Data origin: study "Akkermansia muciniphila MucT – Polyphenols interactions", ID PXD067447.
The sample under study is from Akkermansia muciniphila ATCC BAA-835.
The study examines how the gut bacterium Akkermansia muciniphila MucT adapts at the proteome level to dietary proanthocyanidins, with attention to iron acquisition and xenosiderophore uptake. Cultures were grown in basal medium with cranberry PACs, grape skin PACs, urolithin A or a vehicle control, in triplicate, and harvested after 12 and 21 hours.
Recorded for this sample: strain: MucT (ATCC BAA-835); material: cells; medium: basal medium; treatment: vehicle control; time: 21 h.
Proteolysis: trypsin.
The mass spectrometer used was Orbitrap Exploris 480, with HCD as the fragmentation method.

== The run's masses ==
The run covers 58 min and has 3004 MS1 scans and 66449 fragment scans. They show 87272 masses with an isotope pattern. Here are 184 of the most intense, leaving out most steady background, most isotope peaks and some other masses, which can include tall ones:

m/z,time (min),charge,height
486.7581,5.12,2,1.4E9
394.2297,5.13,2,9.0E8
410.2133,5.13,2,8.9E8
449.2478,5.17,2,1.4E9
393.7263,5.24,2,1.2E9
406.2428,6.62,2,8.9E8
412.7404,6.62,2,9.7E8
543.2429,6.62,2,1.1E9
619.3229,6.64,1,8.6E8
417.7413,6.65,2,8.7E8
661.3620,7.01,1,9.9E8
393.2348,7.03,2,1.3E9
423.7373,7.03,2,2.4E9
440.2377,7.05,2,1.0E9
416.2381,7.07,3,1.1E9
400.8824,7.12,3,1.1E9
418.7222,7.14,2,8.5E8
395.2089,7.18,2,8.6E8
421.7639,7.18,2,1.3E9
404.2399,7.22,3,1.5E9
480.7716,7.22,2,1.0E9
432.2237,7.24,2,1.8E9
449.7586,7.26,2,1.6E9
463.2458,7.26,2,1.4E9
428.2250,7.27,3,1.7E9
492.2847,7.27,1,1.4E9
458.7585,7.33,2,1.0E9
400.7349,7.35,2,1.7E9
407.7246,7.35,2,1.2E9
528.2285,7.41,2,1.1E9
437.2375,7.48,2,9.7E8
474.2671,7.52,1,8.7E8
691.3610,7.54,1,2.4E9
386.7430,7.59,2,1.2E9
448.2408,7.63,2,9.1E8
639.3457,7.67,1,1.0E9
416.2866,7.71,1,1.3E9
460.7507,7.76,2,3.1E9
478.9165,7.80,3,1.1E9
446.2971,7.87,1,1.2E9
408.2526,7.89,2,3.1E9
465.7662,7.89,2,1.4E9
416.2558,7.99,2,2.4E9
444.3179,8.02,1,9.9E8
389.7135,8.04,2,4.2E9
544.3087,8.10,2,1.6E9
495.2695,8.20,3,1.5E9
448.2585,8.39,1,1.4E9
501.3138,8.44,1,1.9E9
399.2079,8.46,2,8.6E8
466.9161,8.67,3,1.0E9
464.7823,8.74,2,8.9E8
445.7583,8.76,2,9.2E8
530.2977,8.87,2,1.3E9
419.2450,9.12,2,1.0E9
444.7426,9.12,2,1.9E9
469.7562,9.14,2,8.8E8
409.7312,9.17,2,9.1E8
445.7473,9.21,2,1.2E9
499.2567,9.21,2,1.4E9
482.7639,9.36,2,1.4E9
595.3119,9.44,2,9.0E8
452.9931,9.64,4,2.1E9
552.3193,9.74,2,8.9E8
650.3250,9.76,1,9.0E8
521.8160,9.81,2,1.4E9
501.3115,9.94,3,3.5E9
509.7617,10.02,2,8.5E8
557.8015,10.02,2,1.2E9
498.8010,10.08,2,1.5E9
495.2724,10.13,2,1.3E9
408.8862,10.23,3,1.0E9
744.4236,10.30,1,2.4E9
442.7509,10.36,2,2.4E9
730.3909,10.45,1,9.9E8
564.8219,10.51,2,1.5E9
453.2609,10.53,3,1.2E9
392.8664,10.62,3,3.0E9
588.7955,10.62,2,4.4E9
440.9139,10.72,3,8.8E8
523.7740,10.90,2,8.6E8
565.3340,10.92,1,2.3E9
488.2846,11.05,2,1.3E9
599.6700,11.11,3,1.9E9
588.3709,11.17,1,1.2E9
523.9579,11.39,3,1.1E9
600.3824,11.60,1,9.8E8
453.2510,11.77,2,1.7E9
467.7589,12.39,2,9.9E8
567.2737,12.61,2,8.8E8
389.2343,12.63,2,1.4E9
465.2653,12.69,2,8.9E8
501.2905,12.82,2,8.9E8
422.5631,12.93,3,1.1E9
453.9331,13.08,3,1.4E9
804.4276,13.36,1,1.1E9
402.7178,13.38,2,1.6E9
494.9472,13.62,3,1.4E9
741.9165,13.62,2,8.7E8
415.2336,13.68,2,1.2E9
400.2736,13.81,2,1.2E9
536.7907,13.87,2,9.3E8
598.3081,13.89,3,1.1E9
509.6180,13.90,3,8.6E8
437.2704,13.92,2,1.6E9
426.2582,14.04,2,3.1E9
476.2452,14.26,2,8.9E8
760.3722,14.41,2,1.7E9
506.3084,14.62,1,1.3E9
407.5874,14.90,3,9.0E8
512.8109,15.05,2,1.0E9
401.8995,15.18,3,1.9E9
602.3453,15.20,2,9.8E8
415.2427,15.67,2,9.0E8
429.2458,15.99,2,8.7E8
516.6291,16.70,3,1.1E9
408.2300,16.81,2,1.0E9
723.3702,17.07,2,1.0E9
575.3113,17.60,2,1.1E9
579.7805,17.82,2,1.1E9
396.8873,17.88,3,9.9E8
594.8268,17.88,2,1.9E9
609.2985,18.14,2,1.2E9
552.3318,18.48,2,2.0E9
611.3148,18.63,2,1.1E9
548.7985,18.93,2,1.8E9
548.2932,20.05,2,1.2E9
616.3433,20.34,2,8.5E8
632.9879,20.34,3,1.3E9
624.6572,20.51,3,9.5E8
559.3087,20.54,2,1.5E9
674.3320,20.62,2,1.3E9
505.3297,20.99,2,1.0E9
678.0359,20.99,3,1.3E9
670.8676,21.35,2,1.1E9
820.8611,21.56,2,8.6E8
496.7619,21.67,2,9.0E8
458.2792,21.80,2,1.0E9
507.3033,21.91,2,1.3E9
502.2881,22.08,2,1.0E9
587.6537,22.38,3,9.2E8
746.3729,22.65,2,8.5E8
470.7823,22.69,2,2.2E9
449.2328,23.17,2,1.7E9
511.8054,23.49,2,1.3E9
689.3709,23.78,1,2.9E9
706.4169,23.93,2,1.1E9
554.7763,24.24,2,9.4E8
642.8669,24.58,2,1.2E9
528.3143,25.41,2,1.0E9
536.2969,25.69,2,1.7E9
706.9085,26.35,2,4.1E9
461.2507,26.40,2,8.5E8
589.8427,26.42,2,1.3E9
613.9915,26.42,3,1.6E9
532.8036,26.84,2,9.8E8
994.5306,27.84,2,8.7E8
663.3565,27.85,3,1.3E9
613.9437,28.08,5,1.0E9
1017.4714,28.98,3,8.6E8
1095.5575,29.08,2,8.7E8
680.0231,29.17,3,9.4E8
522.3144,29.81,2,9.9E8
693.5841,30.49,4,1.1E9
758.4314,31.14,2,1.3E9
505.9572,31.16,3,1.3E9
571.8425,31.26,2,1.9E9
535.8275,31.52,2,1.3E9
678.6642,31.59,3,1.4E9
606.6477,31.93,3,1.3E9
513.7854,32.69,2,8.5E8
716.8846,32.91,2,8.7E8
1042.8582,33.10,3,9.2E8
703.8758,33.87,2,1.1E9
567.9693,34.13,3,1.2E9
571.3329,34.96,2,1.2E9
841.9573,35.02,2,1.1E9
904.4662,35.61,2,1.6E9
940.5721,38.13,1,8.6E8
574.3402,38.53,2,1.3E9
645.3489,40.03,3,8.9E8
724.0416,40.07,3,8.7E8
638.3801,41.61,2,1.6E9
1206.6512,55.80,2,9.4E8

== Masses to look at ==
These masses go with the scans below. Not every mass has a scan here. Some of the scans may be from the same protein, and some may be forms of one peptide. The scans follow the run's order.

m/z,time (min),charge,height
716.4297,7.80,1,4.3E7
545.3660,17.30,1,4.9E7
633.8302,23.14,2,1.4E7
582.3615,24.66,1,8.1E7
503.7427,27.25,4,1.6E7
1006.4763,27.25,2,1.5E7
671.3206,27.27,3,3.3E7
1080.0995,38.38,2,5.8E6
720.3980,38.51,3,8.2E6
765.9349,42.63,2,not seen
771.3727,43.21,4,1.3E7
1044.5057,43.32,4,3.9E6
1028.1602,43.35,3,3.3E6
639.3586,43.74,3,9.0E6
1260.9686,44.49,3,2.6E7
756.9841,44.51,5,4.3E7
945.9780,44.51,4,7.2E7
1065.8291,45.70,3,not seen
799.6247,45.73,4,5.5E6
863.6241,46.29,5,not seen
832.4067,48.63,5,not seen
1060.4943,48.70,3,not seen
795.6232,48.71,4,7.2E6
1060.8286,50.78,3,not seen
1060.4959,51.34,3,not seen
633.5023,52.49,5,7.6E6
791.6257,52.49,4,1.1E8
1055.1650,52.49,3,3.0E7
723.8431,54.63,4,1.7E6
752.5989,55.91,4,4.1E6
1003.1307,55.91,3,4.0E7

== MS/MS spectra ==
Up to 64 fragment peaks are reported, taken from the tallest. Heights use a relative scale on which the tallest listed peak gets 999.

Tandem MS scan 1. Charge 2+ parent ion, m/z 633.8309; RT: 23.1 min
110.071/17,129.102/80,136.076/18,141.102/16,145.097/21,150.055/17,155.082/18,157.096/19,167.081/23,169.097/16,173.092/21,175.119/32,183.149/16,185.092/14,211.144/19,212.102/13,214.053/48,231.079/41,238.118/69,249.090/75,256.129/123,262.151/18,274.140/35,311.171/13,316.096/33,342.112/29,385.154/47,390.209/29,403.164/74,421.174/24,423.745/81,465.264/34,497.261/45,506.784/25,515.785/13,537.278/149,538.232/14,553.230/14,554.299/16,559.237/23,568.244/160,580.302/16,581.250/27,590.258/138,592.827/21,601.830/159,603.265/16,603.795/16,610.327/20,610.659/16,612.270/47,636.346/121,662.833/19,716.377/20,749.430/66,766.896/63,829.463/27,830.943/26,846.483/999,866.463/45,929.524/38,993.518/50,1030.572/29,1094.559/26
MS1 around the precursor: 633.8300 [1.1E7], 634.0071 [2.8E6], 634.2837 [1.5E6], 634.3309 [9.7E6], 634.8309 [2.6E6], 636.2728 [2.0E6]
Peak assignments: {"y(1) +R": 175.119, "y(2) +S": 262.151, "y(3) +Q": 390.209, "y(4) +F": 537.278, "y(5) +V": 636.346, "y(6) +L": 749.430, "y(7) +P": 846.483, "y(7)++": 423.745, "y(8) +M(+15.99)": 993.518, "y(8)++": 497.261, "y(9) +T": 1094.559, "b(2) +AT": 173.092, "b(3) +T": 274.140, "b(4) +M(+15.99)": 421.174, "y(7)-NH3": 829.463, "y(8)-CH4SO": 929.524, "y(8)-CH4SO++": 465.264, "y(9)-CH4SO": 1030.572, "b(2)-H2O": 155.082, "b(3)-H2O": 256.129, "b(4)-H2O": 403.164, "a(2)": 145.097, "parent-CH4SO++": 601.830, "internal PL-CO": 183.149, "internal PL": 211.144, "internal TM(+15.99)-H2O": 231.079, "internal TM(+15.99)": 249.090}
Peptide matches:
#1 ATTM(+15.99)PLVFQSR 0.99

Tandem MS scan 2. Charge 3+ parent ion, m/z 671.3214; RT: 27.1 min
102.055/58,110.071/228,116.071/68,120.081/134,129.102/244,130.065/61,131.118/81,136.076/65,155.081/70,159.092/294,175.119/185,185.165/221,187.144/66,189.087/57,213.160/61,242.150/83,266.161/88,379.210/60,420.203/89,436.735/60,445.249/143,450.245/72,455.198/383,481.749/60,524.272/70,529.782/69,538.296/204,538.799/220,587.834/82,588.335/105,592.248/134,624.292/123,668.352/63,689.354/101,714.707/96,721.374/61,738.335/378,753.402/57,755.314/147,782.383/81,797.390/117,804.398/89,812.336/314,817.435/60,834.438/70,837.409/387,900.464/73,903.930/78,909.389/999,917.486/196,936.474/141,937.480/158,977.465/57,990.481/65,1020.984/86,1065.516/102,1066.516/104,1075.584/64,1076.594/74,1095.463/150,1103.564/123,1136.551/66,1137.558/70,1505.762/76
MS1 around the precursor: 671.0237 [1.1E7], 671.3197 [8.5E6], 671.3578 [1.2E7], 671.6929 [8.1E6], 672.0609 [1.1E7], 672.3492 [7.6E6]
Peak assignments: {"y(1) +R": 175.119, "y(3) +NM": 420.203, "y(5) +GD": 592.248, "y(6) +Y": 755.314, "y(7) +G": 812.336, "y(8) +P": 909.389, "y(8)++": 455.198, "y(9) +W": 1095.463, "b(7)": 804.398, "b(8) +I": 917.486, "b(9) +W": 1103.564, "b(8)-NH3": 900.464, "b(8)-H2O++": 450.245, "immonium F": 120.081, "immonium Y": 136.076, "immonium W": 159.092}
Peptide matches:
#1 KDKNGNFIWPGYGDNMR 0.99

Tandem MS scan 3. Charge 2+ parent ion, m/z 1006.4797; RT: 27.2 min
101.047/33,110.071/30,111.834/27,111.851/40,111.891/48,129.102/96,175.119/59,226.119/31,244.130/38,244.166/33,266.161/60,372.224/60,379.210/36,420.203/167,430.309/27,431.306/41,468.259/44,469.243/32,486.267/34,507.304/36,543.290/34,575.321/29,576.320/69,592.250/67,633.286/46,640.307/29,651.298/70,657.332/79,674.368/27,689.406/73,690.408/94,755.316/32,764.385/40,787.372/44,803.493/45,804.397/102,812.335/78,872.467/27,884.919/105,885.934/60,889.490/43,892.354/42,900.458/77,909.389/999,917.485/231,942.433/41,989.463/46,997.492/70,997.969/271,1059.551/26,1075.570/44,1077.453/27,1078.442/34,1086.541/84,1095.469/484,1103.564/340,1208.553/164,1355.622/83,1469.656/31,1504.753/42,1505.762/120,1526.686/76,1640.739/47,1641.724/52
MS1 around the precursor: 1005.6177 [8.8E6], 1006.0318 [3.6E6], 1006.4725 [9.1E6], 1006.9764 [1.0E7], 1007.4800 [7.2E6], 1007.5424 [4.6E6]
The same neutral mass as scan 2, in a different charge state and at about the same time. The peaks in common include that scan's b(9), y(1), y(3), y(5), y(6), y(7), y(8) and y(9).
Peak assignments: {"y(1) +R": 175.119, "y(3) +NM": 420.203, "y(5) +GD": 592.250, "y(6) +Y": 755.316, "y(7) +G": 812.335, "y(8) +P": 909.389, "y(9) +W": 1095.469, "y(10) +I": 1208.553, "y(11) +F": 1355.622, "y(12) +N": 1469.656, "y(13) +G": 1526.686, "y(14) +N": 1640.739, "y(15)++ +K": 884.919, "y(16)++ +D": 942.433, "b(2) +KD": 244.130, "b(3) +K": 372.224, "b(4) +N": 486.267, "b(5) +G": 543.290, "b(6) +N": 657.332, "b(7) +F": 804.397, "b(8) +I": 917.485, "b(9) +W": 1103.564, "y(8)-NH3": 892.354, "y(9)-H2O": 1077.453, "y(9)-NH3": 1078.442, "b(2)-H2O": 226.119, "b(4)-H2O": 468.259, "b(4)-NH3": 469.243, "b(6)-NH3": 640.307, "b(7)-NH3": 787.372, "b(8)-NH3": 900.458, "b(9)-NH3": 1086.541, "a(8)": 889.490, "a(9)": 1075.570, "parent-NH3++": 997.969}
Peptide matches:
#1 KDKNGNFIWPGYGDNMR 0.99

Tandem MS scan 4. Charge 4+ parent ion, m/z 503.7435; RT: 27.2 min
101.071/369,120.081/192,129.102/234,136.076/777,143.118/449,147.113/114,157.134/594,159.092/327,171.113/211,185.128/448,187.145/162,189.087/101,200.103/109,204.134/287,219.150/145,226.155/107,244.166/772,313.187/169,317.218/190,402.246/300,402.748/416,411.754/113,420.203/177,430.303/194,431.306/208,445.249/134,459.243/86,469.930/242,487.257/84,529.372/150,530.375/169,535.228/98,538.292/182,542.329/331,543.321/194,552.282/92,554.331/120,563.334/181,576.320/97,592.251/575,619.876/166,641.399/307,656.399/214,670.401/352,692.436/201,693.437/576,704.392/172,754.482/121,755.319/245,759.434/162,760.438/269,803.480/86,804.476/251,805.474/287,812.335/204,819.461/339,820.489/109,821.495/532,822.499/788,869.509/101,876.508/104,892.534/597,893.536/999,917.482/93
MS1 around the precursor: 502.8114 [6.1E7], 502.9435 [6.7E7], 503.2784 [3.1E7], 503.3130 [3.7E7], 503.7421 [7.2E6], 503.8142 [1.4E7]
Same neutral mass as scan 3, in a different charge state and at about the same time. Shared peaks include that scan's b(8), y(3), y(5), y(6) and y(7).
Peak assignments: {"y(3) +NMR": 420.203, "y(4) +D": 535.228, "y(5) +G": 592.251, "y(6) +Y": 755.319, "y(7) +G": 812.335, "b(8)": 917.482, "b(8)++": 459.243, "b(9)++ +W": 552.282, "immonium F": 120.081, "immonium Y": 136.076, "immonium W": 159.092}
Peptide matches:
#1 KDKNGNFIWPGYGDNMR 0.90
Another precursor seems to contribute: IAQYVLLGK [z=2] - y(1) 147.113, b(2) 185.128, y(2) 204.134, b(3) 313.187, y(3) 317.218, y(4) 430.303, y(5) 529.372, y(6) 692.436, y(7) 820.489

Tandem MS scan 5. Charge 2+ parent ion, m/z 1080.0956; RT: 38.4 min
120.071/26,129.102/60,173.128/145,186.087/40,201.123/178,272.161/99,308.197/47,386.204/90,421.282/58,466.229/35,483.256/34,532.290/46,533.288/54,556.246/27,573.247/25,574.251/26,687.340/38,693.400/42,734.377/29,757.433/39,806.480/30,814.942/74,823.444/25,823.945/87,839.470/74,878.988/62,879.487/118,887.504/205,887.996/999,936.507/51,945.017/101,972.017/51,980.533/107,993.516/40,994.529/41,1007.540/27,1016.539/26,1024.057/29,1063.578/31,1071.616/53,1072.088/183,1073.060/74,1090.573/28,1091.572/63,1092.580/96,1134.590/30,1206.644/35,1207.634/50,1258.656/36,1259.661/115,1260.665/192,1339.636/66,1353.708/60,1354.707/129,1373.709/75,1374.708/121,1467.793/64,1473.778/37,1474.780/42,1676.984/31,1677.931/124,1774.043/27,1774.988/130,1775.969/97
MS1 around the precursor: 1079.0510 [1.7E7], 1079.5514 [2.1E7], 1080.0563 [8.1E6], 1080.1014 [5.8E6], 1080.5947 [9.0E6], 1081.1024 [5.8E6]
Peak assignments: {"y(6)": 879.487, "y(7) +N": 993.516, "y(8) +V": 1092.580, "y(9) +N": 1206.644, "y(10) +F": 1353.708, "y(14)++": 887.504, "b(2) +TV": 201.123, "b(3) +A": 272.161, "b(4) +N": 386.204, "b(5) +P": 483.256, "b(7) +PL": 693.400, "b(8) +I": 806.480, "y(1)-H2O": 129.102, "y(14)-NH3++": 878.988, "b(5)-NH3": 466.229, "b(9)-NH3": 936.507, "a(2)": 173.128, "internal PPL": 308.197, "internal PPLI": 421.282}
Peptide matches:
#1 TVANPPLIFNVNWFRKDK 0.99

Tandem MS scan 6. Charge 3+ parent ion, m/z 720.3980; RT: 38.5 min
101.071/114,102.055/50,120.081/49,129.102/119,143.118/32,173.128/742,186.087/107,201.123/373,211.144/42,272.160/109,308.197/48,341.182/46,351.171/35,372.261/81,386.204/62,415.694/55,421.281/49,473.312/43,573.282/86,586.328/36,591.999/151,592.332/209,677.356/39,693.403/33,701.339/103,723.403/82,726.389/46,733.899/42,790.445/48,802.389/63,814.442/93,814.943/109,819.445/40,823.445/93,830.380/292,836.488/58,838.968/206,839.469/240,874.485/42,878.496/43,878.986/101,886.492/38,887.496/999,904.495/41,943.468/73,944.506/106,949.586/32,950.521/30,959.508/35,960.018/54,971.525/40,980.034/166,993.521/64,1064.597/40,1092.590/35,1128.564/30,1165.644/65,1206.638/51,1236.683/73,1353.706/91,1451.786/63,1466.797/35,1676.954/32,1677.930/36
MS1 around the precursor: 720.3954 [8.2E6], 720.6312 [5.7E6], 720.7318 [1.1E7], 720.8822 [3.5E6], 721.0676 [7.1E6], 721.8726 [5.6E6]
The same neutral mass as scan 5, in a different charge state and at about the same time. The peaks in common include scan 5's b(3), b(4), b(7), y(7), y(8), y(9), y(10) and y(14)++.
Peak assignments: {"y(7)": 993.521, "y(8) +V": 1092.590, "y(9) +N": 1206.638, "y(10) +F": 1353.706, "y(10)++": 677.356, "y(11)++ +I": 733.899, "y(12)++ +L": 790.445, "y(13)++ +P": 838.968, "y(14)++ +P": 887.496, "y(15)++ +N": 944.506, "y(16)++ +A": 980.034, "b(2) +TV": 201.123, "b(3) +A": 272.160, "b(4) +N": 386.204, "b(7) +PPL": 693.403, "b(13)": 1466.797, "y(1)-H2O": 129.102, "y(14)-H2O++": 878.496, "y(14)-NH3++": 878.986, "y(16)-NH3++": 971.525, "a(2)": 173.128, "internal AN": 186.087, "internal PL": 211.144, "internal PPL": 308.197, "internal PPLI": 421.281, "immonium F": 120.081, "y(13)++ iso1": 839.469}
Peptide matches:
#1 TVANPPLIFNVNWFRKDK 0.99

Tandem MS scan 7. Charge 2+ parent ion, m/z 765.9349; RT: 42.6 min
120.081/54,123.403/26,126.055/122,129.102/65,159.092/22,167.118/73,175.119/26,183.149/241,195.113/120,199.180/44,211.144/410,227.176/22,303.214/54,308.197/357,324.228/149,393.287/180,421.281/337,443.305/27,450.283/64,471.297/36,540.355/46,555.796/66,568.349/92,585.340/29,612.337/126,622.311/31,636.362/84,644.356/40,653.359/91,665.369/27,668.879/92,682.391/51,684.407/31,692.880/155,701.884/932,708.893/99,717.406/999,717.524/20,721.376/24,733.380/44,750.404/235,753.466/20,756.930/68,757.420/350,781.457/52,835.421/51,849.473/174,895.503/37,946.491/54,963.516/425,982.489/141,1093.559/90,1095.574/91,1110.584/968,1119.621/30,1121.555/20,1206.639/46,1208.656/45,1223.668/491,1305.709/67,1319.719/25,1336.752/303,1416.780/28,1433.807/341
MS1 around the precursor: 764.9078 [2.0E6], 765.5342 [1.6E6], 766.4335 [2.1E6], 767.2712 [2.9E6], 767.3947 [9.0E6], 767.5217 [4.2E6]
Peak assignments: {"y(2) +RK": 303.214, "y(3) +F": 450.283, "y(4) +W": 636.362, "y(5) +N": 750.404, "y(6) +V": 849.473, "y(7) +N": 963.516, "y(8) +F": 1110.584, "y(8)++": 555.796, "y(9) +I": 1223.668, "y(9)++": 612.337, "y(10) +L": 1336.752, "y(10)++": 668.879, "y(11) +P": 1433.807, "y(11)++": 717.406, "b(2) +PP": 195.113, "b(3) +L": 308.197, "b(4) +I": 421.281, "b(5) +F": 568.349, "b(6) +N": 682.391, "b(7) +V": 781.457, "b(8) +N": 895.503, "b(11)++ +WFR": 692.880, "y(1)-H2O": 129.102, "y(5)-NH3": 733.380, "y(7)-NH3": 946.491, "y(8)-NH3": 1093.559, "y(9)-NH3": 1206.639, "y(10)-NH3": 1319.719, "y(11)-NH3": 1416.780, "y(11)-NH3++": 708.893, "b(6)-NH3": 665.369, "a(2)": 167.118, "a(4)": 393.287, "a(5)": 540.355, "a(7)": 753.466, "parent-H2O++": 756.930, "parent-NH3++": 757.420, "internal PL-CO": 183.149, "internal LI-CO": 199.180, "internal PL": 211.144, "internal LI": 227.176, "internal PLI": 324.228, "internal PLIF": 471.297, "internal PLIFN": 585.340, "internal PLIFNV": 684.407, "immonium F": 120.081, "immonium W": 159.092}
Peptide matches:
#1 PPLIFNVNWFRK 0.99

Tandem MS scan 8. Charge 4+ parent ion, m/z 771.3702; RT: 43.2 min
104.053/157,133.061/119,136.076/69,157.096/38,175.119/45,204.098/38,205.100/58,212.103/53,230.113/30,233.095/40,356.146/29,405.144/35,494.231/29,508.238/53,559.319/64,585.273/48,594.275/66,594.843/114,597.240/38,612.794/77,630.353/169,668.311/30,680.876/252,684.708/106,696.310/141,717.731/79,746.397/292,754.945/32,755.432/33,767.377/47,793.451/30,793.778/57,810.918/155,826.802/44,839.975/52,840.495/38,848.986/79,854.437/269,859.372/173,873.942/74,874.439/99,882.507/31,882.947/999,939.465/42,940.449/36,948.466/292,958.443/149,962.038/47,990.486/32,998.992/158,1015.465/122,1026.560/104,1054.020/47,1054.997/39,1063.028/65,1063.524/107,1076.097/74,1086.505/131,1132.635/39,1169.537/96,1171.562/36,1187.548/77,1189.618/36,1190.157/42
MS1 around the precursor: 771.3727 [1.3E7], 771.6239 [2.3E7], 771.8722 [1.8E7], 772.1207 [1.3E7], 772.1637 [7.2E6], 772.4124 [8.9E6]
Peak assignments: {"y(1) +R": 175.119, "y(10)++": 559.319, "y(12)++ +AA": 630.353, "y(13)++ +T": 680.876, "y(14)++ +M": 746.397, "y(15)++ +E": 810.918, "y(16)++ +S": 854.437, "y(17)++ +G": 882.947, "y(18)++ +M": 948.466, "y(19)++ +T": 998.992, "y(21)++ +GA": 1063.028, "b(5)": 597.240, "b(6) +V": 696.310, "b(7) +Y": 859.372, "b(8) +V": 958.443, "b(9) +G": 1015.465, "b(9)++": 508.238, "b(10) +A": 1086.505, "b(11) +T": 1187.548, "b(11)++": 594.275, "y(17)-H2O++": 873.942, "y(17)-NH3++": 874.439, "y(18)-H2O++": 939.465, "y(19)-NH3++": 990.486, "y(21)-H2O++": 1054.020, "b(11)-H2O": 1169.537, "b(11)-H2O++": 585.273, "a(6)": 668.311, "internal GV": 157.096, "internal TM-CO": 205.100, "internal GAT-H2O": 212.103, "internal GAT": 230.113, "internal TM": 233.095, "internal MGSE": 405.144, "immonium M": 104.053, "immonium Y": 136.076, "y(21)++ iso1": 1063.524}
Peptide matches:
#1 DWTHGVYVGATMGSEMTAAAFGNIGQVRR 0.99

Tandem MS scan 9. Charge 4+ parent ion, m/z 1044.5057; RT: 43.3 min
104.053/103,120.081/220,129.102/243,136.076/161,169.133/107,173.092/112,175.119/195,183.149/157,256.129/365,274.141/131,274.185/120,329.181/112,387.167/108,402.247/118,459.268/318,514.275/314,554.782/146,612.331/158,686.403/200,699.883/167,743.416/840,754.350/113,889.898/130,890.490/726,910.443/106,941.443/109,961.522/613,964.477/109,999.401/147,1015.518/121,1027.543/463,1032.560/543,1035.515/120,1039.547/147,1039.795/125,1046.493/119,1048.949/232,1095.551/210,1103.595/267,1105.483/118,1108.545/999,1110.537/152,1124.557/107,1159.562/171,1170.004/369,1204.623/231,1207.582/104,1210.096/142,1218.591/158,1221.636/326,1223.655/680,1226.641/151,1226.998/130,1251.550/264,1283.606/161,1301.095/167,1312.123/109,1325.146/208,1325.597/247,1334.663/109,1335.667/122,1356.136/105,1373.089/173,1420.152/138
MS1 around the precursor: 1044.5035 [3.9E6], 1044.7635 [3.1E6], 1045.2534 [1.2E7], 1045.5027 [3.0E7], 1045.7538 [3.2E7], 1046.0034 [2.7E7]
Peak assignments: {"y(1) +R": 175.119, "y(2) +V": 274.185, "y(3) +Q": 402.247, "y(4) +G": 459.268, "y(6) +NI": 686.403, "y(7) +G": 743.416, "y(8) +F": 890.490, "y(9) +A": 961.522, "y(10) +A": 1032.560, "y(11) +A": 1103.595, "y(12) +T": 1204.623, "y(13) +M": 1335.667, "y(37)+++": 1334.663, "b(2) +AT": 173.092, "b(3) +T": 274.141, "b(17)++": 964.477, "b(19)++ +YV": 1095.551, "b(21)++ +GA": 1159.562, "b(22)++ +T": 1210.096, "b(23)++ +M(+15.99)": 1283.606, "b(24)++ +G": 1312.123, "b(26)++ +SE": 1420.152, "y(10)-NH3": 1015.518, "b(3)-H2O": 256.129, "b(4)-H2O": 387.167, "internal VGAT": 329.181, "immonium M": 104.053, "immonium F": 120.081, "immonium Y": 136.076}
Peptide matches:
#1 ATTMPLVFQSRDWTHGVYVGATM(+15.99)GSEMTAAAFGNIGQVR picked at isotope +1 0.95

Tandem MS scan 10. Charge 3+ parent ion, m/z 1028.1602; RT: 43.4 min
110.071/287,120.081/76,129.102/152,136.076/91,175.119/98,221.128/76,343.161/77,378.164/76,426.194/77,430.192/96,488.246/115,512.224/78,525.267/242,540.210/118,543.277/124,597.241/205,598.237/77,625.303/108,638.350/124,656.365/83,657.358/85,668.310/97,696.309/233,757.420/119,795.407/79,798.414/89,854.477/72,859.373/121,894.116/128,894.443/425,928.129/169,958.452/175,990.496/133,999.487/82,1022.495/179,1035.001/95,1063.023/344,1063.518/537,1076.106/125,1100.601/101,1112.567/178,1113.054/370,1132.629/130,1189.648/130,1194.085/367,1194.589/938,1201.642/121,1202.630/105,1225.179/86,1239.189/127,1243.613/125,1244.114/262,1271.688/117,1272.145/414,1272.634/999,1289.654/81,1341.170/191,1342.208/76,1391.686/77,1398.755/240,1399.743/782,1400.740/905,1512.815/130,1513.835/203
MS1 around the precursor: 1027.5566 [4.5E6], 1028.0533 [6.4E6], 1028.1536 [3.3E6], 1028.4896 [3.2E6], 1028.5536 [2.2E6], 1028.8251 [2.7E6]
Same neutral mass as scan 8, at another charge and at about the same time. Shared peaks include scan 8's b(5), b(6), b(7), b(8), y(1) and y(21)++.
Peak assignments: {"y(1) +R": 175.119, "y(21)++": 1063.023, "y(22)++ +V": 1112.567, "y(23)++ +Y": 1194.085, "y(24)++ +V": 1243.613, "y(25)++ +G": 1272.145, "b(4)": 540.210, "b(5) +G": 597.241, "b(6) +V": 696.309, "b(7) +Y": 859.373, "b(7)++": 430.192, "b(8) +V": 958.452, "y(10)-NH3": 1100.601, "a(4)": 512.224, "parent-NH3+++": 1022.495, "immonium H": 110.071, "immonium F": 120.081, "immonium Y": 136.076, "y(21)++ iso1": 1063.518, "y(23)++ iso1": 1194.589, "y(24)++ iso1": 1244.114}
Peptide matches:
#1 DWTHGVYVGATMGSEMTAAAFGNIGQVRR 0.60

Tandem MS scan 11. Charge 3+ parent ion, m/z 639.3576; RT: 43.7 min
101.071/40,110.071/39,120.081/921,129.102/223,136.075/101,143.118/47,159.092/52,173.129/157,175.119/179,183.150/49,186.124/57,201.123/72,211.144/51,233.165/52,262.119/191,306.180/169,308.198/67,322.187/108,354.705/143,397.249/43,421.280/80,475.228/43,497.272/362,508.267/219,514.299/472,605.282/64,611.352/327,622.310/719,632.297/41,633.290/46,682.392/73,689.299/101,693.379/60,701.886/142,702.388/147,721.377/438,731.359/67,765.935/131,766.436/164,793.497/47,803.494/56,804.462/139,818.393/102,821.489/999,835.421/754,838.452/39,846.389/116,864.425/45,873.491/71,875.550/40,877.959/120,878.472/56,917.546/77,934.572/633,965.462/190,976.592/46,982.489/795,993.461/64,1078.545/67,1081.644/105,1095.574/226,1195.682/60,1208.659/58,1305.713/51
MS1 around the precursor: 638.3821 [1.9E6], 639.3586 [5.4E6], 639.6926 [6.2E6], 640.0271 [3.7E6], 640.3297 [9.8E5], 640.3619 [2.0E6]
Peak assignments: {"y(1) +R": 175.119, "y(2) +F": 322.187, "y(3) +W": 508.267, "y(4) +N": 622.310, "y(5) +V": 721.377, "y(6) +N": 835.421, "y(7) +F": 982.489, "y(8) +I": 1095.574, "y(9) +L": 1208.659, "y(10) +P": 1305.713, "y(11)++ +P": 701.886, "b(5)": 514.299, "b(6) +P": 611.352, "b(6)++": 306.180, "b(7)++ +P": 354.705, "b(8) +L": 821.489, "b(9) +I": 934.572, "b(10) +F": 1081.644, "b(11) +N": 1195.682, "y(4)-NH3": 605.282, "y(6)-NH3": 818.393, "y(7)-NH3": 965.462, "y(8)-NH3": 1078.545, "y(11)-NH3++": 693.379, "b(5)-NH3": 497.272, "b(8)-NH3": 804.462, "b(9)-NH3": 917.546, "a(8)": 793.497, "internal TV-CO": 173.129, "internal PL-CO": 183.150, "internal TV": 201.123, "internal PL": 211.144, "internal FN": 262.119, "internal PPL": 308.198, "internal PPLI": 421.280, "internal FNVN": 475.228, "internal PPLIFN": 682.392, "immonium F": 120.081, "immonium W": 159.092, "y(11)++ iso1": 702.388}
Peptide matches:
#1 KTVANPPLIFNVNWFR 0.99

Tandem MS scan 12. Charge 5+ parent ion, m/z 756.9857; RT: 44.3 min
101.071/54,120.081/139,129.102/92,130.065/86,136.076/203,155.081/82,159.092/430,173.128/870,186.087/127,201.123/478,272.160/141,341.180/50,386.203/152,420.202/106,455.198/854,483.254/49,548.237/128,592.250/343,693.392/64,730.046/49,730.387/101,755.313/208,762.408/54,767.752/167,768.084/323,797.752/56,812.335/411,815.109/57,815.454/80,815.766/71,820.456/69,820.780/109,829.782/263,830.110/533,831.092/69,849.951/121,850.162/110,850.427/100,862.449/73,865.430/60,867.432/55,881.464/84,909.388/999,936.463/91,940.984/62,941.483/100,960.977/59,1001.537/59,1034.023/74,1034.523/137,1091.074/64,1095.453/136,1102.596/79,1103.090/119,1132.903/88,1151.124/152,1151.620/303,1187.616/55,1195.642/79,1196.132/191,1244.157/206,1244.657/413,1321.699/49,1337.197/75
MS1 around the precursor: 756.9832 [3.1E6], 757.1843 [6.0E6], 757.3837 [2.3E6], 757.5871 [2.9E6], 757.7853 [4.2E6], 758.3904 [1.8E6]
Against scan 5, the neutral mass is about 1621.72 Da heavier. The peaks in common include scan 5's b(2), b(3), b(4), b(5) and b(7).
Peak assignments: {"y(3) +NMR": 420.202, "y(5) +GD": 592.250, "y(6) +Y": 755.313, "y(7) +G": 812.335, "y(8) +P": 909.388, "y(8)++": 455.198, "y(9)++ +W": 548.237, "b(2) +TV": 201.123, "b(3) +A": 272.160, "b(4) +N": 386.203, "b(5) +P": 483.254, "b(7) +PL": 693.392, "a(2)": 173.128, "internal PG": 155.081, "internal AN": 186.087, "immonium F": 120.081, "immonium Y": 136.076, "immonium W": 159.092}
Peptide matches:
#1 TVANPPLIFNVNWFRKDKNGNFIWPGYGDNMR 0.90

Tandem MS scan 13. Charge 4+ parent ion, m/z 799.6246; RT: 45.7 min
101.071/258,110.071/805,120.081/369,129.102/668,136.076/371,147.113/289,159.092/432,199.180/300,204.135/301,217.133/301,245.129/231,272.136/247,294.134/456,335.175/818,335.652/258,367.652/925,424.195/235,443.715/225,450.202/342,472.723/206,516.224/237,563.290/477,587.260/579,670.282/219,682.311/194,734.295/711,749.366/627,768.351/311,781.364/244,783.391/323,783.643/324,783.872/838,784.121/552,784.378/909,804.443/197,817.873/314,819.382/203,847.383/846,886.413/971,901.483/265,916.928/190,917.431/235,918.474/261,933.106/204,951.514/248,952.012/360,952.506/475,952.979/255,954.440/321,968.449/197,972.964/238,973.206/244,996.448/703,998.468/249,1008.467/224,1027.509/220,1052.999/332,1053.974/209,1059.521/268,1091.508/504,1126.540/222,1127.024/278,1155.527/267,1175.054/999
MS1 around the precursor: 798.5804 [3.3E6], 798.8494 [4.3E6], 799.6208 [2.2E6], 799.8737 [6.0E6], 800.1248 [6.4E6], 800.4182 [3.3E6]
Peak assignments: {"y(1) +K": 147.113, "y(2) +G": 204.135, "y(3) +M": 335.175, "y(4) +D": 450.202, "y(5) +L": 563.290, "y(6) +W": 749.366, "y(7) +H": 886.413, "y(7)++": 443.715, "y(10)++ +YWQ": 682.311, "y(12)++ +GD": 768.351, "y(13)++ +V": 817.873, "y(16)++ +GYH": 996.448, "y(17)++ +I": 1052.999, "y(18)++ +F": 1126.540, "y(19)++ +P": 1175.054, "b(2) +RD": 272.136, "b(4) +PM(+15.99)": 516.224, "b(5) +A": 587.260, "b(5)++": 294.134, "b(6) +M(+15.99)": 734.295, "b(6)++": 367.652, "b(7) +L": 847.383, "b(7)++": 424.195, "b(8)++ +P": 472.723, "b(9) +F": 1091.508, "b(13)++": 781.364, "b(16)++ +VGD": 916.928, "b(17)++ +Y": 998.468, "b(19)++ +WQ": 1155.527, "b(23)+++": 954.440, "y(1)-H2O": 129.102, "b(9)-CH4SO": 1027.509, "a(7)": 819.382, "internal PF-CO": 217.133, "internal PF": 245.129, "immonium Q": 101.071, "immonium H": 110.071, "immonium F": 120.081, "immonium Y": 136.076, "immonium W": 159.092, "b(16)++ iso1": 917.431}
Peptide matches:
#1 RDPM(+15.99)AM(+15.99)LPFIGYHVGDYWQHWLDMGK 0.99

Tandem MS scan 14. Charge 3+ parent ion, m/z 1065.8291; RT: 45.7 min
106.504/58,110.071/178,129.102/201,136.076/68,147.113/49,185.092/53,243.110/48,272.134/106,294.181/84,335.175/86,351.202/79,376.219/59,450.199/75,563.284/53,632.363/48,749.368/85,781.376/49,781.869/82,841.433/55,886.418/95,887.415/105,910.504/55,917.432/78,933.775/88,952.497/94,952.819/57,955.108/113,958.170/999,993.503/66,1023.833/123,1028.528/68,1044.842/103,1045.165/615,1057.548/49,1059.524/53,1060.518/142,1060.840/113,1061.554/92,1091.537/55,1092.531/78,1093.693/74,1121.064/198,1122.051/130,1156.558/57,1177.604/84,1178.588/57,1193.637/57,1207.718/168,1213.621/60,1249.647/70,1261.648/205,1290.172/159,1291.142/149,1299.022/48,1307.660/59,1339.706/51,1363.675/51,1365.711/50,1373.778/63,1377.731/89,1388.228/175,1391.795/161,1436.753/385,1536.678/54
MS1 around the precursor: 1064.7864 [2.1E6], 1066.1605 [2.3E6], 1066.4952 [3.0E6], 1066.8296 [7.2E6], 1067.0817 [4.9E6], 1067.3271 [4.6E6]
Same neutral mass as scan 13, in a different charge state and at about the same time. Recurring here: scan 13's b(2), b(13)++, y(1), y(3), y(4), y(5), y(6) and y(7).
Peak assignments: {"y(1) +K": 147.113, "y(3) +MG": 335.175, "y(4) +D": 450.199, "y(5) +L": 563.284, "y(6) +W": 749.368, "y(7) +H": 886.418, "b(2) +RD": 272.134, "b(13)++": 781.376, "y(1)-H2O": 129.102, "immonium H": 110.071, "immonium Y": 136.076, "y(7) iso1": 887.415}
Peptide matches:
#1 RDPM(+15.99)AM(+15.99)LPFIGYHVGDYWQHWLDMGK 0.90

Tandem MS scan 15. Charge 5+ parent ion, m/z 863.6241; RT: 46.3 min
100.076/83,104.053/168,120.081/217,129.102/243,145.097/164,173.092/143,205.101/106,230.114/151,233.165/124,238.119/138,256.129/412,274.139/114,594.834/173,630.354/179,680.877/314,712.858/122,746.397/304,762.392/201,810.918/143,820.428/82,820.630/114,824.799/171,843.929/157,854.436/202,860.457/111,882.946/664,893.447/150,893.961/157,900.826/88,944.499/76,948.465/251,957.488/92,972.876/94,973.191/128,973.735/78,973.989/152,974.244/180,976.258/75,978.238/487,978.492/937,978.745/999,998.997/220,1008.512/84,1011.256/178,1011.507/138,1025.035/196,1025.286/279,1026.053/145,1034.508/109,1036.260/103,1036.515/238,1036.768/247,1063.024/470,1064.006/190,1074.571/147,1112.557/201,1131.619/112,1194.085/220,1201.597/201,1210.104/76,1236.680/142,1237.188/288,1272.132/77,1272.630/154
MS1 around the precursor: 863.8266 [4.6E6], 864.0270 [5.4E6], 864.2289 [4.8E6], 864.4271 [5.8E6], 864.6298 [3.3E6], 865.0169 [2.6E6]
Against scan 8, this peptide measures about 1231.63 Da heavier. Recurring here: that scan's y(13)++, y(14)++, y(15)++, y(16)++, y(17)++, y(18)++, y(19)++ and y(21)++. Shifted by that mass, divided by the ion's charge: that scan's b(11)++ to 1210.104 (b(22)++ here).
Peak assignments: {"y(11)++": 594.834, "y(12)++ +A": 630.354, "y(13)++ +T": 680.877, "y(14)++ +M": 746.397, "y(15)++ +E": 810.918, "y(16)++ +S": 854.436, "y(17)++ +G": 882.946, "y(18)++ +M": 948.465, "y(19)++ +T": 998.997, "y(20)++ +A": 1034.508, "y(21)++ +G": 1063.024, "y(22)++ +V": 1112.557, "y(23)++ +Y": 1194.085, "y(25)++ +GV": 1272.132, "b(2) +AT": 173.092, "b(3) +T": 274.139, "b(22)++": 1210.104, "b(3)-H2O": 256.129, "a(2)": 145.097, "internal GAT": 230.114, "immonium M": 104.053, "immonium F": 120.081, "y(25)++ iso1": 1272.630}
Peptide matches:
#1 ATTMPLVFQSRDWTHGVYVGATMGSEMTAAAFGNIGQVRR 0.90

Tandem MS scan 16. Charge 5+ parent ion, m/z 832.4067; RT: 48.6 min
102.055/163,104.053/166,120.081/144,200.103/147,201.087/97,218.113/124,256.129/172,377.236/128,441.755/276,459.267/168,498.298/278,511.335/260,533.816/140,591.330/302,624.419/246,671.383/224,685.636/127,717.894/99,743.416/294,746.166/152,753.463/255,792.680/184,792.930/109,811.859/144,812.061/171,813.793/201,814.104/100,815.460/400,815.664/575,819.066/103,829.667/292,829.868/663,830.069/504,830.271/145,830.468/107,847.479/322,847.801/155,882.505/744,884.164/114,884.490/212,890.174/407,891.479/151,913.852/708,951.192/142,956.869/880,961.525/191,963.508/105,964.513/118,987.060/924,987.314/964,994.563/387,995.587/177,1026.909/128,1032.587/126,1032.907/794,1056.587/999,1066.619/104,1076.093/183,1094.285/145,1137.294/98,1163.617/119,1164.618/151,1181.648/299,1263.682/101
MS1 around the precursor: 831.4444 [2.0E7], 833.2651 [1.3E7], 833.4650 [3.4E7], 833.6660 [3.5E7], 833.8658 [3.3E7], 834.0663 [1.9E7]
Peak assignments: {"y(4)": 459.267, "y(7) +GNI": 743.416, "y(9) +AF": 961.525, "b(3)-H2O": 256.129, "immonium E": 102.055, "immonium M": 104.053, "immonium F": 120.081}
Peptide matches:
#1 ATTMPLVFQSRDWTHGVYVGATMGSEMTAAAFGNIGQVR 0.60

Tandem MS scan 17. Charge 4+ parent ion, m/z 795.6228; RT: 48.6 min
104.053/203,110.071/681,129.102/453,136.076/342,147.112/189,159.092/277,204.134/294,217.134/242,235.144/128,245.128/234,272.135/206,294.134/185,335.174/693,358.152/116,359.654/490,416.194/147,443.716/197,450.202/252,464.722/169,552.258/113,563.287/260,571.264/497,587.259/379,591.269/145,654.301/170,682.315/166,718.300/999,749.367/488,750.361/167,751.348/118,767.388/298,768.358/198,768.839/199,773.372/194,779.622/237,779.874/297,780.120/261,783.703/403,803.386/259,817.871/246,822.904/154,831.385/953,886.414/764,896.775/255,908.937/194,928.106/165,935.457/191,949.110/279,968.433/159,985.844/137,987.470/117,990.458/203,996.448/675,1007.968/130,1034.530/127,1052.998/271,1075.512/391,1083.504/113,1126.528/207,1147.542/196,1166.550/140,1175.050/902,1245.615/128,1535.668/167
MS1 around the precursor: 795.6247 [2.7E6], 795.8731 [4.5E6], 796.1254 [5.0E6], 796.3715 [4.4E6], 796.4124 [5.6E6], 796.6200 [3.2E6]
Compared with scan 14, the neutral mass is about 16.00 Da lighter. Recurring here: that scan's b(2), y(1), y(3), y(4), y(5), y(6) and y(7). Shifted by that mass, divided by the ion's charge: that scan's b(13)++ to 773.372.
Peak assignments: {"y(1) +K": 147.112, "y(2) +G": 204.134, "y(3) +M": 335.174, "y(4) +D": 450.202, "y(5) +L": 563.287, "y(6) +W": 749.367, "y(7) +H": 886.414, "y(7)++": 443.716, "y(10)++ +YWQ": 682.315, "y(12) +GD": 1535.668, "y(13)++ +V": 817.871, "y(14)+++ +H": 591.269, "y(16)++ +GY": 996.448, "y(17)++ +I": 1052.998, "y(18)++ +F": 1126.528, "y(18)+++": 751.348, "y(19)++ +P": 1175.050, "y(19)+++": 783.703, "b(2) +RD": 272.135, "b(5) +PM(+15.99)A": 587.259, "b(5)++": 294.134, "b(6) +M": 718.300, "b(6)++": 359.654, "b(7) +L": 831.385, "b(7)++": 416.194, "b(8)++ +P": 464.722, "b(9) +F": 1075.512, "b(11) +IG": 1245.615, "b(13)++ +YH": 773.372, "b(14)++ +V": 822.904, "b(16)++ +GD": 908.937, "b(17)++ +Y": 990.458, "b(18)++ +W": 1083.504, "b(19)++ +Q": 1147.542, "b(23)+++": 949.110, "y(1)-H2O": 129.102, "y(19)-NH3++": 1166.550, "b(6)-CH4SO": 654.301, "b(7)-CH4SO": 767.388, "a(7)": 803.386, "parent-CH4SO++++": 779.622, "internal PF-CO": 217.134, "internal PF": 245.128, "internal GYH": 358.152, "internal HWLD": 552.258, "immonium M": 104.053, "immonium H": 110.071, "immonium Y": 136.076, "immonium W": 159.092, "parent-CH4SO++++ iso1": 779.874, "parent-CH4SO++++ iso2": 780.120}
Peptide matches:
#1 RDPM(+15.99)AMLPFIGYHVGDYWQHWLDMGK 0.80
#2 RDPMAM(+15.99)LPFIGYHVGDYWQHWLDMGK 0.20
Positional isomers that this scan does not fully resolve.

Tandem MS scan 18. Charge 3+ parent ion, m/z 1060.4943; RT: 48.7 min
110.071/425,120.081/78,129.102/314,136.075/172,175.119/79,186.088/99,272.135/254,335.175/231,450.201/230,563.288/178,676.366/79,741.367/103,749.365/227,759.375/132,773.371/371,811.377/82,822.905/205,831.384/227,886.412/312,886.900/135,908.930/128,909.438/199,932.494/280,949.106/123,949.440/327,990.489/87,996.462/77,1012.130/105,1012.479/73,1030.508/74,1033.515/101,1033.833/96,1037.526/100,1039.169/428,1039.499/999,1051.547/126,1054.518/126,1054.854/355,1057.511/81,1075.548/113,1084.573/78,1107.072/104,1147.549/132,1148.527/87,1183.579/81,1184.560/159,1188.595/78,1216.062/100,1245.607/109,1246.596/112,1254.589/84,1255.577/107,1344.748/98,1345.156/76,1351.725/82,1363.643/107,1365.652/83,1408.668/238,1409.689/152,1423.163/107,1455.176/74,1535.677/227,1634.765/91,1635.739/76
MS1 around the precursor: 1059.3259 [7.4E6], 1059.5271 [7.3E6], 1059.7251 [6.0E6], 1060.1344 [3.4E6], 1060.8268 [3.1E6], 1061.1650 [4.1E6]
Against scan 14, the neutral mass is about 16.00 Da lighter. Shared peaks include that scan's b(2), y(3), y(4), y(5), y(6) and y(7). Moved by the same mass, divided by the ion's charge: that scan's b(13)++ to 773.371.
Peak assignments: {"y(3) +MGK": 335.175, "y(4) +D": 450.201, "y(5) +L": 563.288, "y(6) +W": 749.365, "y(7) +H": 886.412, "y(10) +YWQ": 1363.643, "y(12) +GD": 1535.677, "y(13) +V": 1634.765, "y(16)++ +GYH": 996.462, "b(2) +RD": 272.135, "b(7)": 831.384, "b(10) +PFI": 1188.595, "b(11) +G": 1245.607, "b(12) +Y": 1408.668, "b(13)++ +H": 773.371, "b(14)++ +V": 822.905, "b(16)++ +GD": 908.930, "b(19)++ +YWQ": 1147.549, "b(20)++ +H": 1216.062, "b(22)++ +WL": 1365.652, "b(23)++ +D": 1423.163, "y(1)-H2O": 129.102, "b(9)-H2O": 1057.511, "parent-CH4SO+++": 1039.169, "immonium H": 110.071, "immonium F": 120.081, "immonium Y": 136.075, "b(16)++ iso1": 909.438, "parent-CH4SO+++ iso1": 1039.499}
Peptide matches:
#1 RDPMAM(+15.99)LPFIGYHVGDYWQHWLDMGK 0.65
#2 RDPM(+15.99)AMLPFIGYHVGDYWQHWLDMGK 0.30
Positional isomers that this scan does not fully resolve.

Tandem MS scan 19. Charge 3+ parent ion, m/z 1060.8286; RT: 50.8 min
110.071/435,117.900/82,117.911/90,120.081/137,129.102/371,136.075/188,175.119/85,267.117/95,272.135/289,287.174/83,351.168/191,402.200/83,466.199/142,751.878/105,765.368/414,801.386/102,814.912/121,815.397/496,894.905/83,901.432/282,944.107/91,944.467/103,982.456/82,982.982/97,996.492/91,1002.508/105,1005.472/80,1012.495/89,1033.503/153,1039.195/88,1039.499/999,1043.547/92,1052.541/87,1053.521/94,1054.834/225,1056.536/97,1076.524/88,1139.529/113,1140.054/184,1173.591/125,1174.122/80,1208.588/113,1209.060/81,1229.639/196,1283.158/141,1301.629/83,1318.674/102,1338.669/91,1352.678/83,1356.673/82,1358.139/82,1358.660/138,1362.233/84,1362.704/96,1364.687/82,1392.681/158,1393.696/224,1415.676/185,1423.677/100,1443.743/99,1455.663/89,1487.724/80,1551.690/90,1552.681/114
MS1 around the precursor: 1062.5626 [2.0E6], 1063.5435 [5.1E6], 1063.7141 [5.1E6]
Peak assignments: {"y(3) +M(+15.99)GK": 351.168, "y(4) +D": 466.199, "y(6) +WL": 765.368, "y(12)": 1551.690, "b(2) +RD": 272.135, "b(7)": 815.397, "b(11)": 1229.639, "b(12) +Y": 1392.681, "b(14)++ +HV": 814.912, "b(17)++ +GDY": 982.456, "b(19)++ +WQ": 1139.529, "y(1)-H2O": 129.102, "y(3)-CH4SO": 287.174, "y(4)-CH4SO": 402.200, "a(12)": 1364.687, "parent-NH3+++": 1054.834, "immonium H": 110.071, "immonium F": 120.081, "immonium Y": 136.075, "b(12) iso1": 1393.696, "y(12) iso1": 1552.681}
Peptide matches:
#1 RDPMAMLPFIGYHVGDYWQHWLDM(+15.99)GK picked at isotope +1 0.75
#2 RDPMAMLPFIGYHVGDYWQ(+0.98)HWLDM(+15.99)GK 0.15
A deamidated peptide is hard to tell from a heavier isotope of the unmodified one.

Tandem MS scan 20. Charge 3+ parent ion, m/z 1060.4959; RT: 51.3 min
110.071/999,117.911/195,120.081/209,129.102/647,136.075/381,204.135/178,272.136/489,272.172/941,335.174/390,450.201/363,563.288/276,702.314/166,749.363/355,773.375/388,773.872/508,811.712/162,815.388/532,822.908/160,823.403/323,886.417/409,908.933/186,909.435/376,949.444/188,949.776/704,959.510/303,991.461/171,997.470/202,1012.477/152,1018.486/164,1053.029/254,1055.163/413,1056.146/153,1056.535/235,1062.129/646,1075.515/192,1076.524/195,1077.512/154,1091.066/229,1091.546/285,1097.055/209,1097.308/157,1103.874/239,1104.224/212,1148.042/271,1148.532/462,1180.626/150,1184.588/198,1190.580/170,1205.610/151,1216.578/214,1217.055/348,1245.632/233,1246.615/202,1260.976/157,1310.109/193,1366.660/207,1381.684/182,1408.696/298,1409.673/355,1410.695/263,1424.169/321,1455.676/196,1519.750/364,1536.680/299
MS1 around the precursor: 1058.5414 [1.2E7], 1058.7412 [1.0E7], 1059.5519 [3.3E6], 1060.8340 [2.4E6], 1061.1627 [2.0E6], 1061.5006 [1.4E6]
Peak assignments: {"y(2) +GK": 204.135, "y(3) +M": 335.174, "y(4) +D": 450.201, "y(5) +L": 563.288, "y(6) +W": 749.363, "y(7) +H": 886.417, "b(2) +RD": 272.136, "b(9)": 1075.515, "b(11) +IG": 1245.632, "b(12) +Y": 1408.696, "b(13)++ +H": 773.375, "b(14)++ +V": 822.908, "b(16)++ +GD": 908.933, "y(1)-H2O": 129.102, "y(8)-NH3": 997.470, "immonium H": 110.071, "immonium F": 120.081, "immonium Y": 136.075, "b(13)++ iso1": 773.872, "b(16)++ iso1": 909.435, "b(9) iso1": 1076.524}
Peptide matches:
#1 RDPMAM(+15.99)LPFIGYHVGDYWQHWLDMGK 0.45
#2 RDPMAMLP(+15.99)FIGYHVGDYWQHWLDMGK 0.35
#3 RDPM(+15.99)AMLPFIGYHVGDYWQHWLDMGK 0.15
Positional isomers that this scan does not fully resolve.

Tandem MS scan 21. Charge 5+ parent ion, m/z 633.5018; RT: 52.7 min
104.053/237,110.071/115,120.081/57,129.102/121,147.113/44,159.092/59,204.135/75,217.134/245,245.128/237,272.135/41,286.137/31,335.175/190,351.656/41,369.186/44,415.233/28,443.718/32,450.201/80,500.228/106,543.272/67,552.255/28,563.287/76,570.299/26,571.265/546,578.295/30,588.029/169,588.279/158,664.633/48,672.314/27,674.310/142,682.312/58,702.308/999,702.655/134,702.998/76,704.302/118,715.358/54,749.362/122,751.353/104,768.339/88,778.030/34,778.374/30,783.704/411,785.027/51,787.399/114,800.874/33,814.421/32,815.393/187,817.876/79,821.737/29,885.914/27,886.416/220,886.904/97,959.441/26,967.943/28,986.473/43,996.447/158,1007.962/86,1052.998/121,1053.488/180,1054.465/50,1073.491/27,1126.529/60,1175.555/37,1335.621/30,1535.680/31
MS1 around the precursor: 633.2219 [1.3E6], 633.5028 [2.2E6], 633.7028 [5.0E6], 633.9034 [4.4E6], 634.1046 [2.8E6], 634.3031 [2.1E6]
Compared with scan 14, this peptide measures about 31.99 Da lighter. The peaks in common include that scan's b(2), y(1), y(3), y(4), y(5), y(6) and y(7).
Peak assignments: {"y(1) +K": 147.113, "y(2) +G": 204.135, "y(3) +M": 335.175, "y(4) +D": 450.201, "y(5) +L": 563.287, "y(6) +W": 749.362, "y(7) +H": 886.416, "y(7)++": 443.718, "y(10)++ +YWQ": 682.312, "y(12) +GD": 1535.680, "y(12)++": 768.339, "y(13)++ +V": 817.876, "y(15)++ +YH": 967.943, "y(16)++ +G": 996.447, "y(16)+++": 664.633, "y(17)++ +I": 1052.998, "y(18)++ +F": 1126.529, "y(18)+++": 751.353, "y(19)+++ +P": 783.704, "b(2) +RD": 272.135, "b(3) +P": 369.186, "b(4) +M": 500.228, "b(5) +A": 571.265, "b(5)++": 286.137, "b(6) +M": 702.308, "b(6)++": 351.656, "b(7) +L": 815.393, "y(1)-H2O": 129.102, "b(10)-NH3++": 578.295, "a(5)": 543.272, "a(6)": 674.310, "a(7)": 787.399, "internal PF-CO": 217.134, "internal PF": 245.128, "internal PFIG": 415.233, "internal HWLD": 552.255, "internal PFIGYH": 715.358, "immonium M": 104.053, "immonium H": 110.071, "immonium F": 120.081, "immonium W": 159.092}
Peptide matches:
#1 RDPMAMLPFIGYHVGDYWQHWLDMGK 0.99

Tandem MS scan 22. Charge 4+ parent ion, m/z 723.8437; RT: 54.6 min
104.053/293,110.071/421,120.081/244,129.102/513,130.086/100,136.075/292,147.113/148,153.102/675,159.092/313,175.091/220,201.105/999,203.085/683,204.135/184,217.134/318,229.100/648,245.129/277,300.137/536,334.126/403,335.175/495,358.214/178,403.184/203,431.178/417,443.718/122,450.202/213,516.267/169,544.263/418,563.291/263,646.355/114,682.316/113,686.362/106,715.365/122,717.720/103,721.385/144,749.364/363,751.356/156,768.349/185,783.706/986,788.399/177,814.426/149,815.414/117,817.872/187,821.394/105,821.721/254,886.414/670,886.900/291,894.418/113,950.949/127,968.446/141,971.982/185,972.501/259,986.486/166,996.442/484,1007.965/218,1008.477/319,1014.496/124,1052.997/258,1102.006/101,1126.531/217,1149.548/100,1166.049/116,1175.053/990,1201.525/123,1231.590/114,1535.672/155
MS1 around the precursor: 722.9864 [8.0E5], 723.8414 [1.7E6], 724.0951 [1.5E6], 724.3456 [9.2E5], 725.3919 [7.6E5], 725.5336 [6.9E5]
Relative to scan 21, the neutral mass is about 271.13 Da lighter. The peaks in common include that scan's y(12), y(12)++, y(13)++, y(16)++, y(17)++, y(18)++, y(18)+++ and y(19)+++. Shifted by that mass: that scan's b(4) to 229.100 (b(2) here), b(5) to 300.137 (b(3) here), b(6) to 431.178 (b(4) here), b(7) to 544.263 (b(5) here).
Peak assignments: {"y(1) +K": 147.113, "y(2) +G": 204.135, "y(3) +M": 335.175, "y(4) +D": 450.202, "y(5) +L": 563.291, "y(6) +W": 749.364, "y(7) +H": 886.414, "y(7)++": 443.718, "y(8) +Q": 1014.496, "y(10)++ +YW": 682.316, "y(12) +GD": 1535.672, "y(12)++": 768.349, "y(13)++ +V": 817.872, "y(16)++ +GYH": 996.442, "y(17)++ +I": 1052.997, "y(18)++ +F": 1126.531, "y(18)+++": 751.356, "y(19)++ +P": 1175.053, "y(19)+++": 783.706, "y(20)++ +L": 1231.590, "y(20)+++": 821.394, "b(2) +PM": 229.100, "b(3) +A": 300.137, "b(4) +M": 431.178, "b(5) +L": 544.263, "b(7) +PF": 788.399, "y(1)-H2O": 129.102, "y(1)-NH3": 130.086, "y(19)-H2O++": 1166.049, "a(2)": 201.105, "a(4)": 403.184, "a(5)": 516.267, "internal MA-CO": 175.091, "internal MA": 203.085, "internal PF-CO": 217.134, "internal PF": 245.129, "internal MAM": 334.126, "internal LPF": 358.214, "immonium M": 104.053, "immonium H": 110.071, "immonium F": 120.081, "immonium Y": 136.075, "immonium W": 159.092, "y(20)+++ iso1": 821.721}
Peptide matches:
#1 PMAMLPFIGYHVGDYWQHWLDMGK 0.99

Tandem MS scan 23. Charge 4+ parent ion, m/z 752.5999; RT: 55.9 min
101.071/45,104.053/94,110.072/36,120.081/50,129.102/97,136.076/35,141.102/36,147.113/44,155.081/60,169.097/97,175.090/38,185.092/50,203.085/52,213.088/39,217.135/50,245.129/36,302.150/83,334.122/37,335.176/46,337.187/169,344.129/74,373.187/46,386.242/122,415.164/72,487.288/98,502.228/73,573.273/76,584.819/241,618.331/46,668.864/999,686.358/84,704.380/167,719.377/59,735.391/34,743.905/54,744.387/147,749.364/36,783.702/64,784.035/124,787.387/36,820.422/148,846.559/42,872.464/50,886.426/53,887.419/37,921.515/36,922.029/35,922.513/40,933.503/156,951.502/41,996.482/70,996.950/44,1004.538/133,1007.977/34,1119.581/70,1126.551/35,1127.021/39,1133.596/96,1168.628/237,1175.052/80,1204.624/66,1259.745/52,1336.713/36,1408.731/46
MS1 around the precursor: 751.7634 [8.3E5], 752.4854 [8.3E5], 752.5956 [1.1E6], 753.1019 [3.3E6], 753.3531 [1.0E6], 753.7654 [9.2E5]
Relative to scan 22, this peptide measures about 115.02 Da heavier. Recurring here: that scan's y(1), y(3), y(6), y(7), y(19)++ and y(19)+++. Shifted by that mass: that scan's b(2) to 344.129 (b(3) here), b(3) to 415.164 (b(4) here).
Peak assignments: {"y(1) +K": 147.113, "y(3) +MG": 335.176, "y(6) +WLD": 749.364, "y(7) +H": 886.426, "y(19)++": 1175.052, "y(19)+++": 783.702, "b(2) +DP": 213.088, "b(3) +M": 344.129, "b(4) +A": 415.164, "y(1)-H2O": 129.102, "y(8)-H2O": 996.482, "a(2)": 185.092, "immonium Q": 101.071, "immonium M": 104.053, "immonium H": 110.072, "immonium F": 120.081, "immonium Y": 136.076, "y(19)+++ iso1": 784.035}
Peptide matches:
#1 DPMAMLPFIGYHVGDYWQHWLDMGK 0.90

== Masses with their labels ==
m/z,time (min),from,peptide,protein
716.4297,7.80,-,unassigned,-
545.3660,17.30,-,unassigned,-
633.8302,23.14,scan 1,ATTM(+15.99)PLVFQSR,pckG
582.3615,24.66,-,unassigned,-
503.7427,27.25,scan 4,KDKNGNFIWPGYGDNMR,pckG
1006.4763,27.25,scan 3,KDKNGNFIWPGYGDNMR,pckG
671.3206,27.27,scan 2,KDKNGNFIWPGYGDNMR,pckG
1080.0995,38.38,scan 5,TVANPPLIFNVNWFRKDK,pckG
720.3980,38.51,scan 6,TVANPPLIFNVNWFRKDK,pckG
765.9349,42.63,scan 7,PPLIFNVNWFRK,pckG
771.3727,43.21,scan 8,DWTHGVYVGATMGSEMTAAAFGNIGQVRR,pckG
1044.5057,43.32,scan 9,ATTMPLVFQSRDWTHGVYVGATM(+15.99)GSEMTAAAFGNIGQVR picked at isotope +1,pckG
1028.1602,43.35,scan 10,DWTHGVYVGATMGSEMTAAAFGNIGQVRR (uncertain),"pckG, if the peptide is right"
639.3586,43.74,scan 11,KTVANPPLIFNVNWFR,pckG
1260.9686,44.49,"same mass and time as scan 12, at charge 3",TVANPPLIFNVNWFRKDKNGNFIWPGYGDNMR,pckG
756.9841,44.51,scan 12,TVANPPLIFNVNWFRKDKNGNFIWPGYGDNMR,pckG
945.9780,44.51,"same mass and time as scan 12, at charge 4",TVANPPLIFNVNWFRKDKNGNFIWPGYGDNMR,pckG
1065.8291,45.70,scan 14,RDPM(+15.99)AM(+15.99)LPFIGYHVGDYWQHWLDMGK,pckG
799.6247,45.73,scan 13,RDPM(+15.99)AM(+15.99)LPFIGYHVGDYWQHWLDMGK,pckG
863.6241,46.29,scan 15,ATTMPLVFQSRDWTHGVYVGATMGSEMTAAAFGNIGQVRR,pckG
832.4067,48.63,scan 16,ATTMPLVFQSRDWTHGVYVGATMGSEMTAAAFGNIGQVR (uncertain),"pckG, if the peptide is right"
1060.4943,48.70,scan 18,RDPMAM(+15.99)LPFIGYHVGDYWQHWLDMGK (site uncertain),pckG
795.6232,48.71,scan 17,RDPM(+15.99)AMLPFIGYHVGDYWQHWLDMGK (site uncertain),pckG
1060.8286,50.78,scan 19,RDPMAMLPFIGYHVGDYWQHWLDM(+15.99)GK picked at isotope +1 (uncertain),pckG
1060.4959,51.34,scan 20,RDPMAM(+15.99)LPFIGYHVGDYWQHWLDMGK (site uncertain),pckG
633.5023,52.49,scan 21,RDPMAMLPFIGYHVGDYWQHWLDMGK,pckG
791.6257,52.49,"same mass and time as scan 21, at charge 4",RDPMAMLPFIGYHVGDYWQHWLDMGK,pckG
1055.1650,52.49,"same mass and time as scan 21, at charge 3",RDPMAMLPFIGYHVGDYWQHWLDMGK,pckG
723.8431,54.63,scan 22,PMAMLPFIGYHVGDYWQHWLDMGK,pckG
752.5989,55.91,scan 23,DPMAMLPFIGYHVGDYWQHWLDMGK,pckG
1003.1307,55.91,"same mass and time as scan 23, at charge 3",DPMAMLPFIGYHVGDYWQHWLDMGK,pckG

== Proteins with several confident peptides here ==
- Scans 1, 2, 3, 4, 5, 6, 7, 8, 9, 11, 12, 13, 14, 15, 17, 18, 19, 20, 21, 22 and 23: 12 peptides of Phosphoenolpyruvate carboxykinase [GTP] (pckG, B2URF0). These scans cover residues 426-522 of its 608 residues. Scans 10 and 16 may belong here too.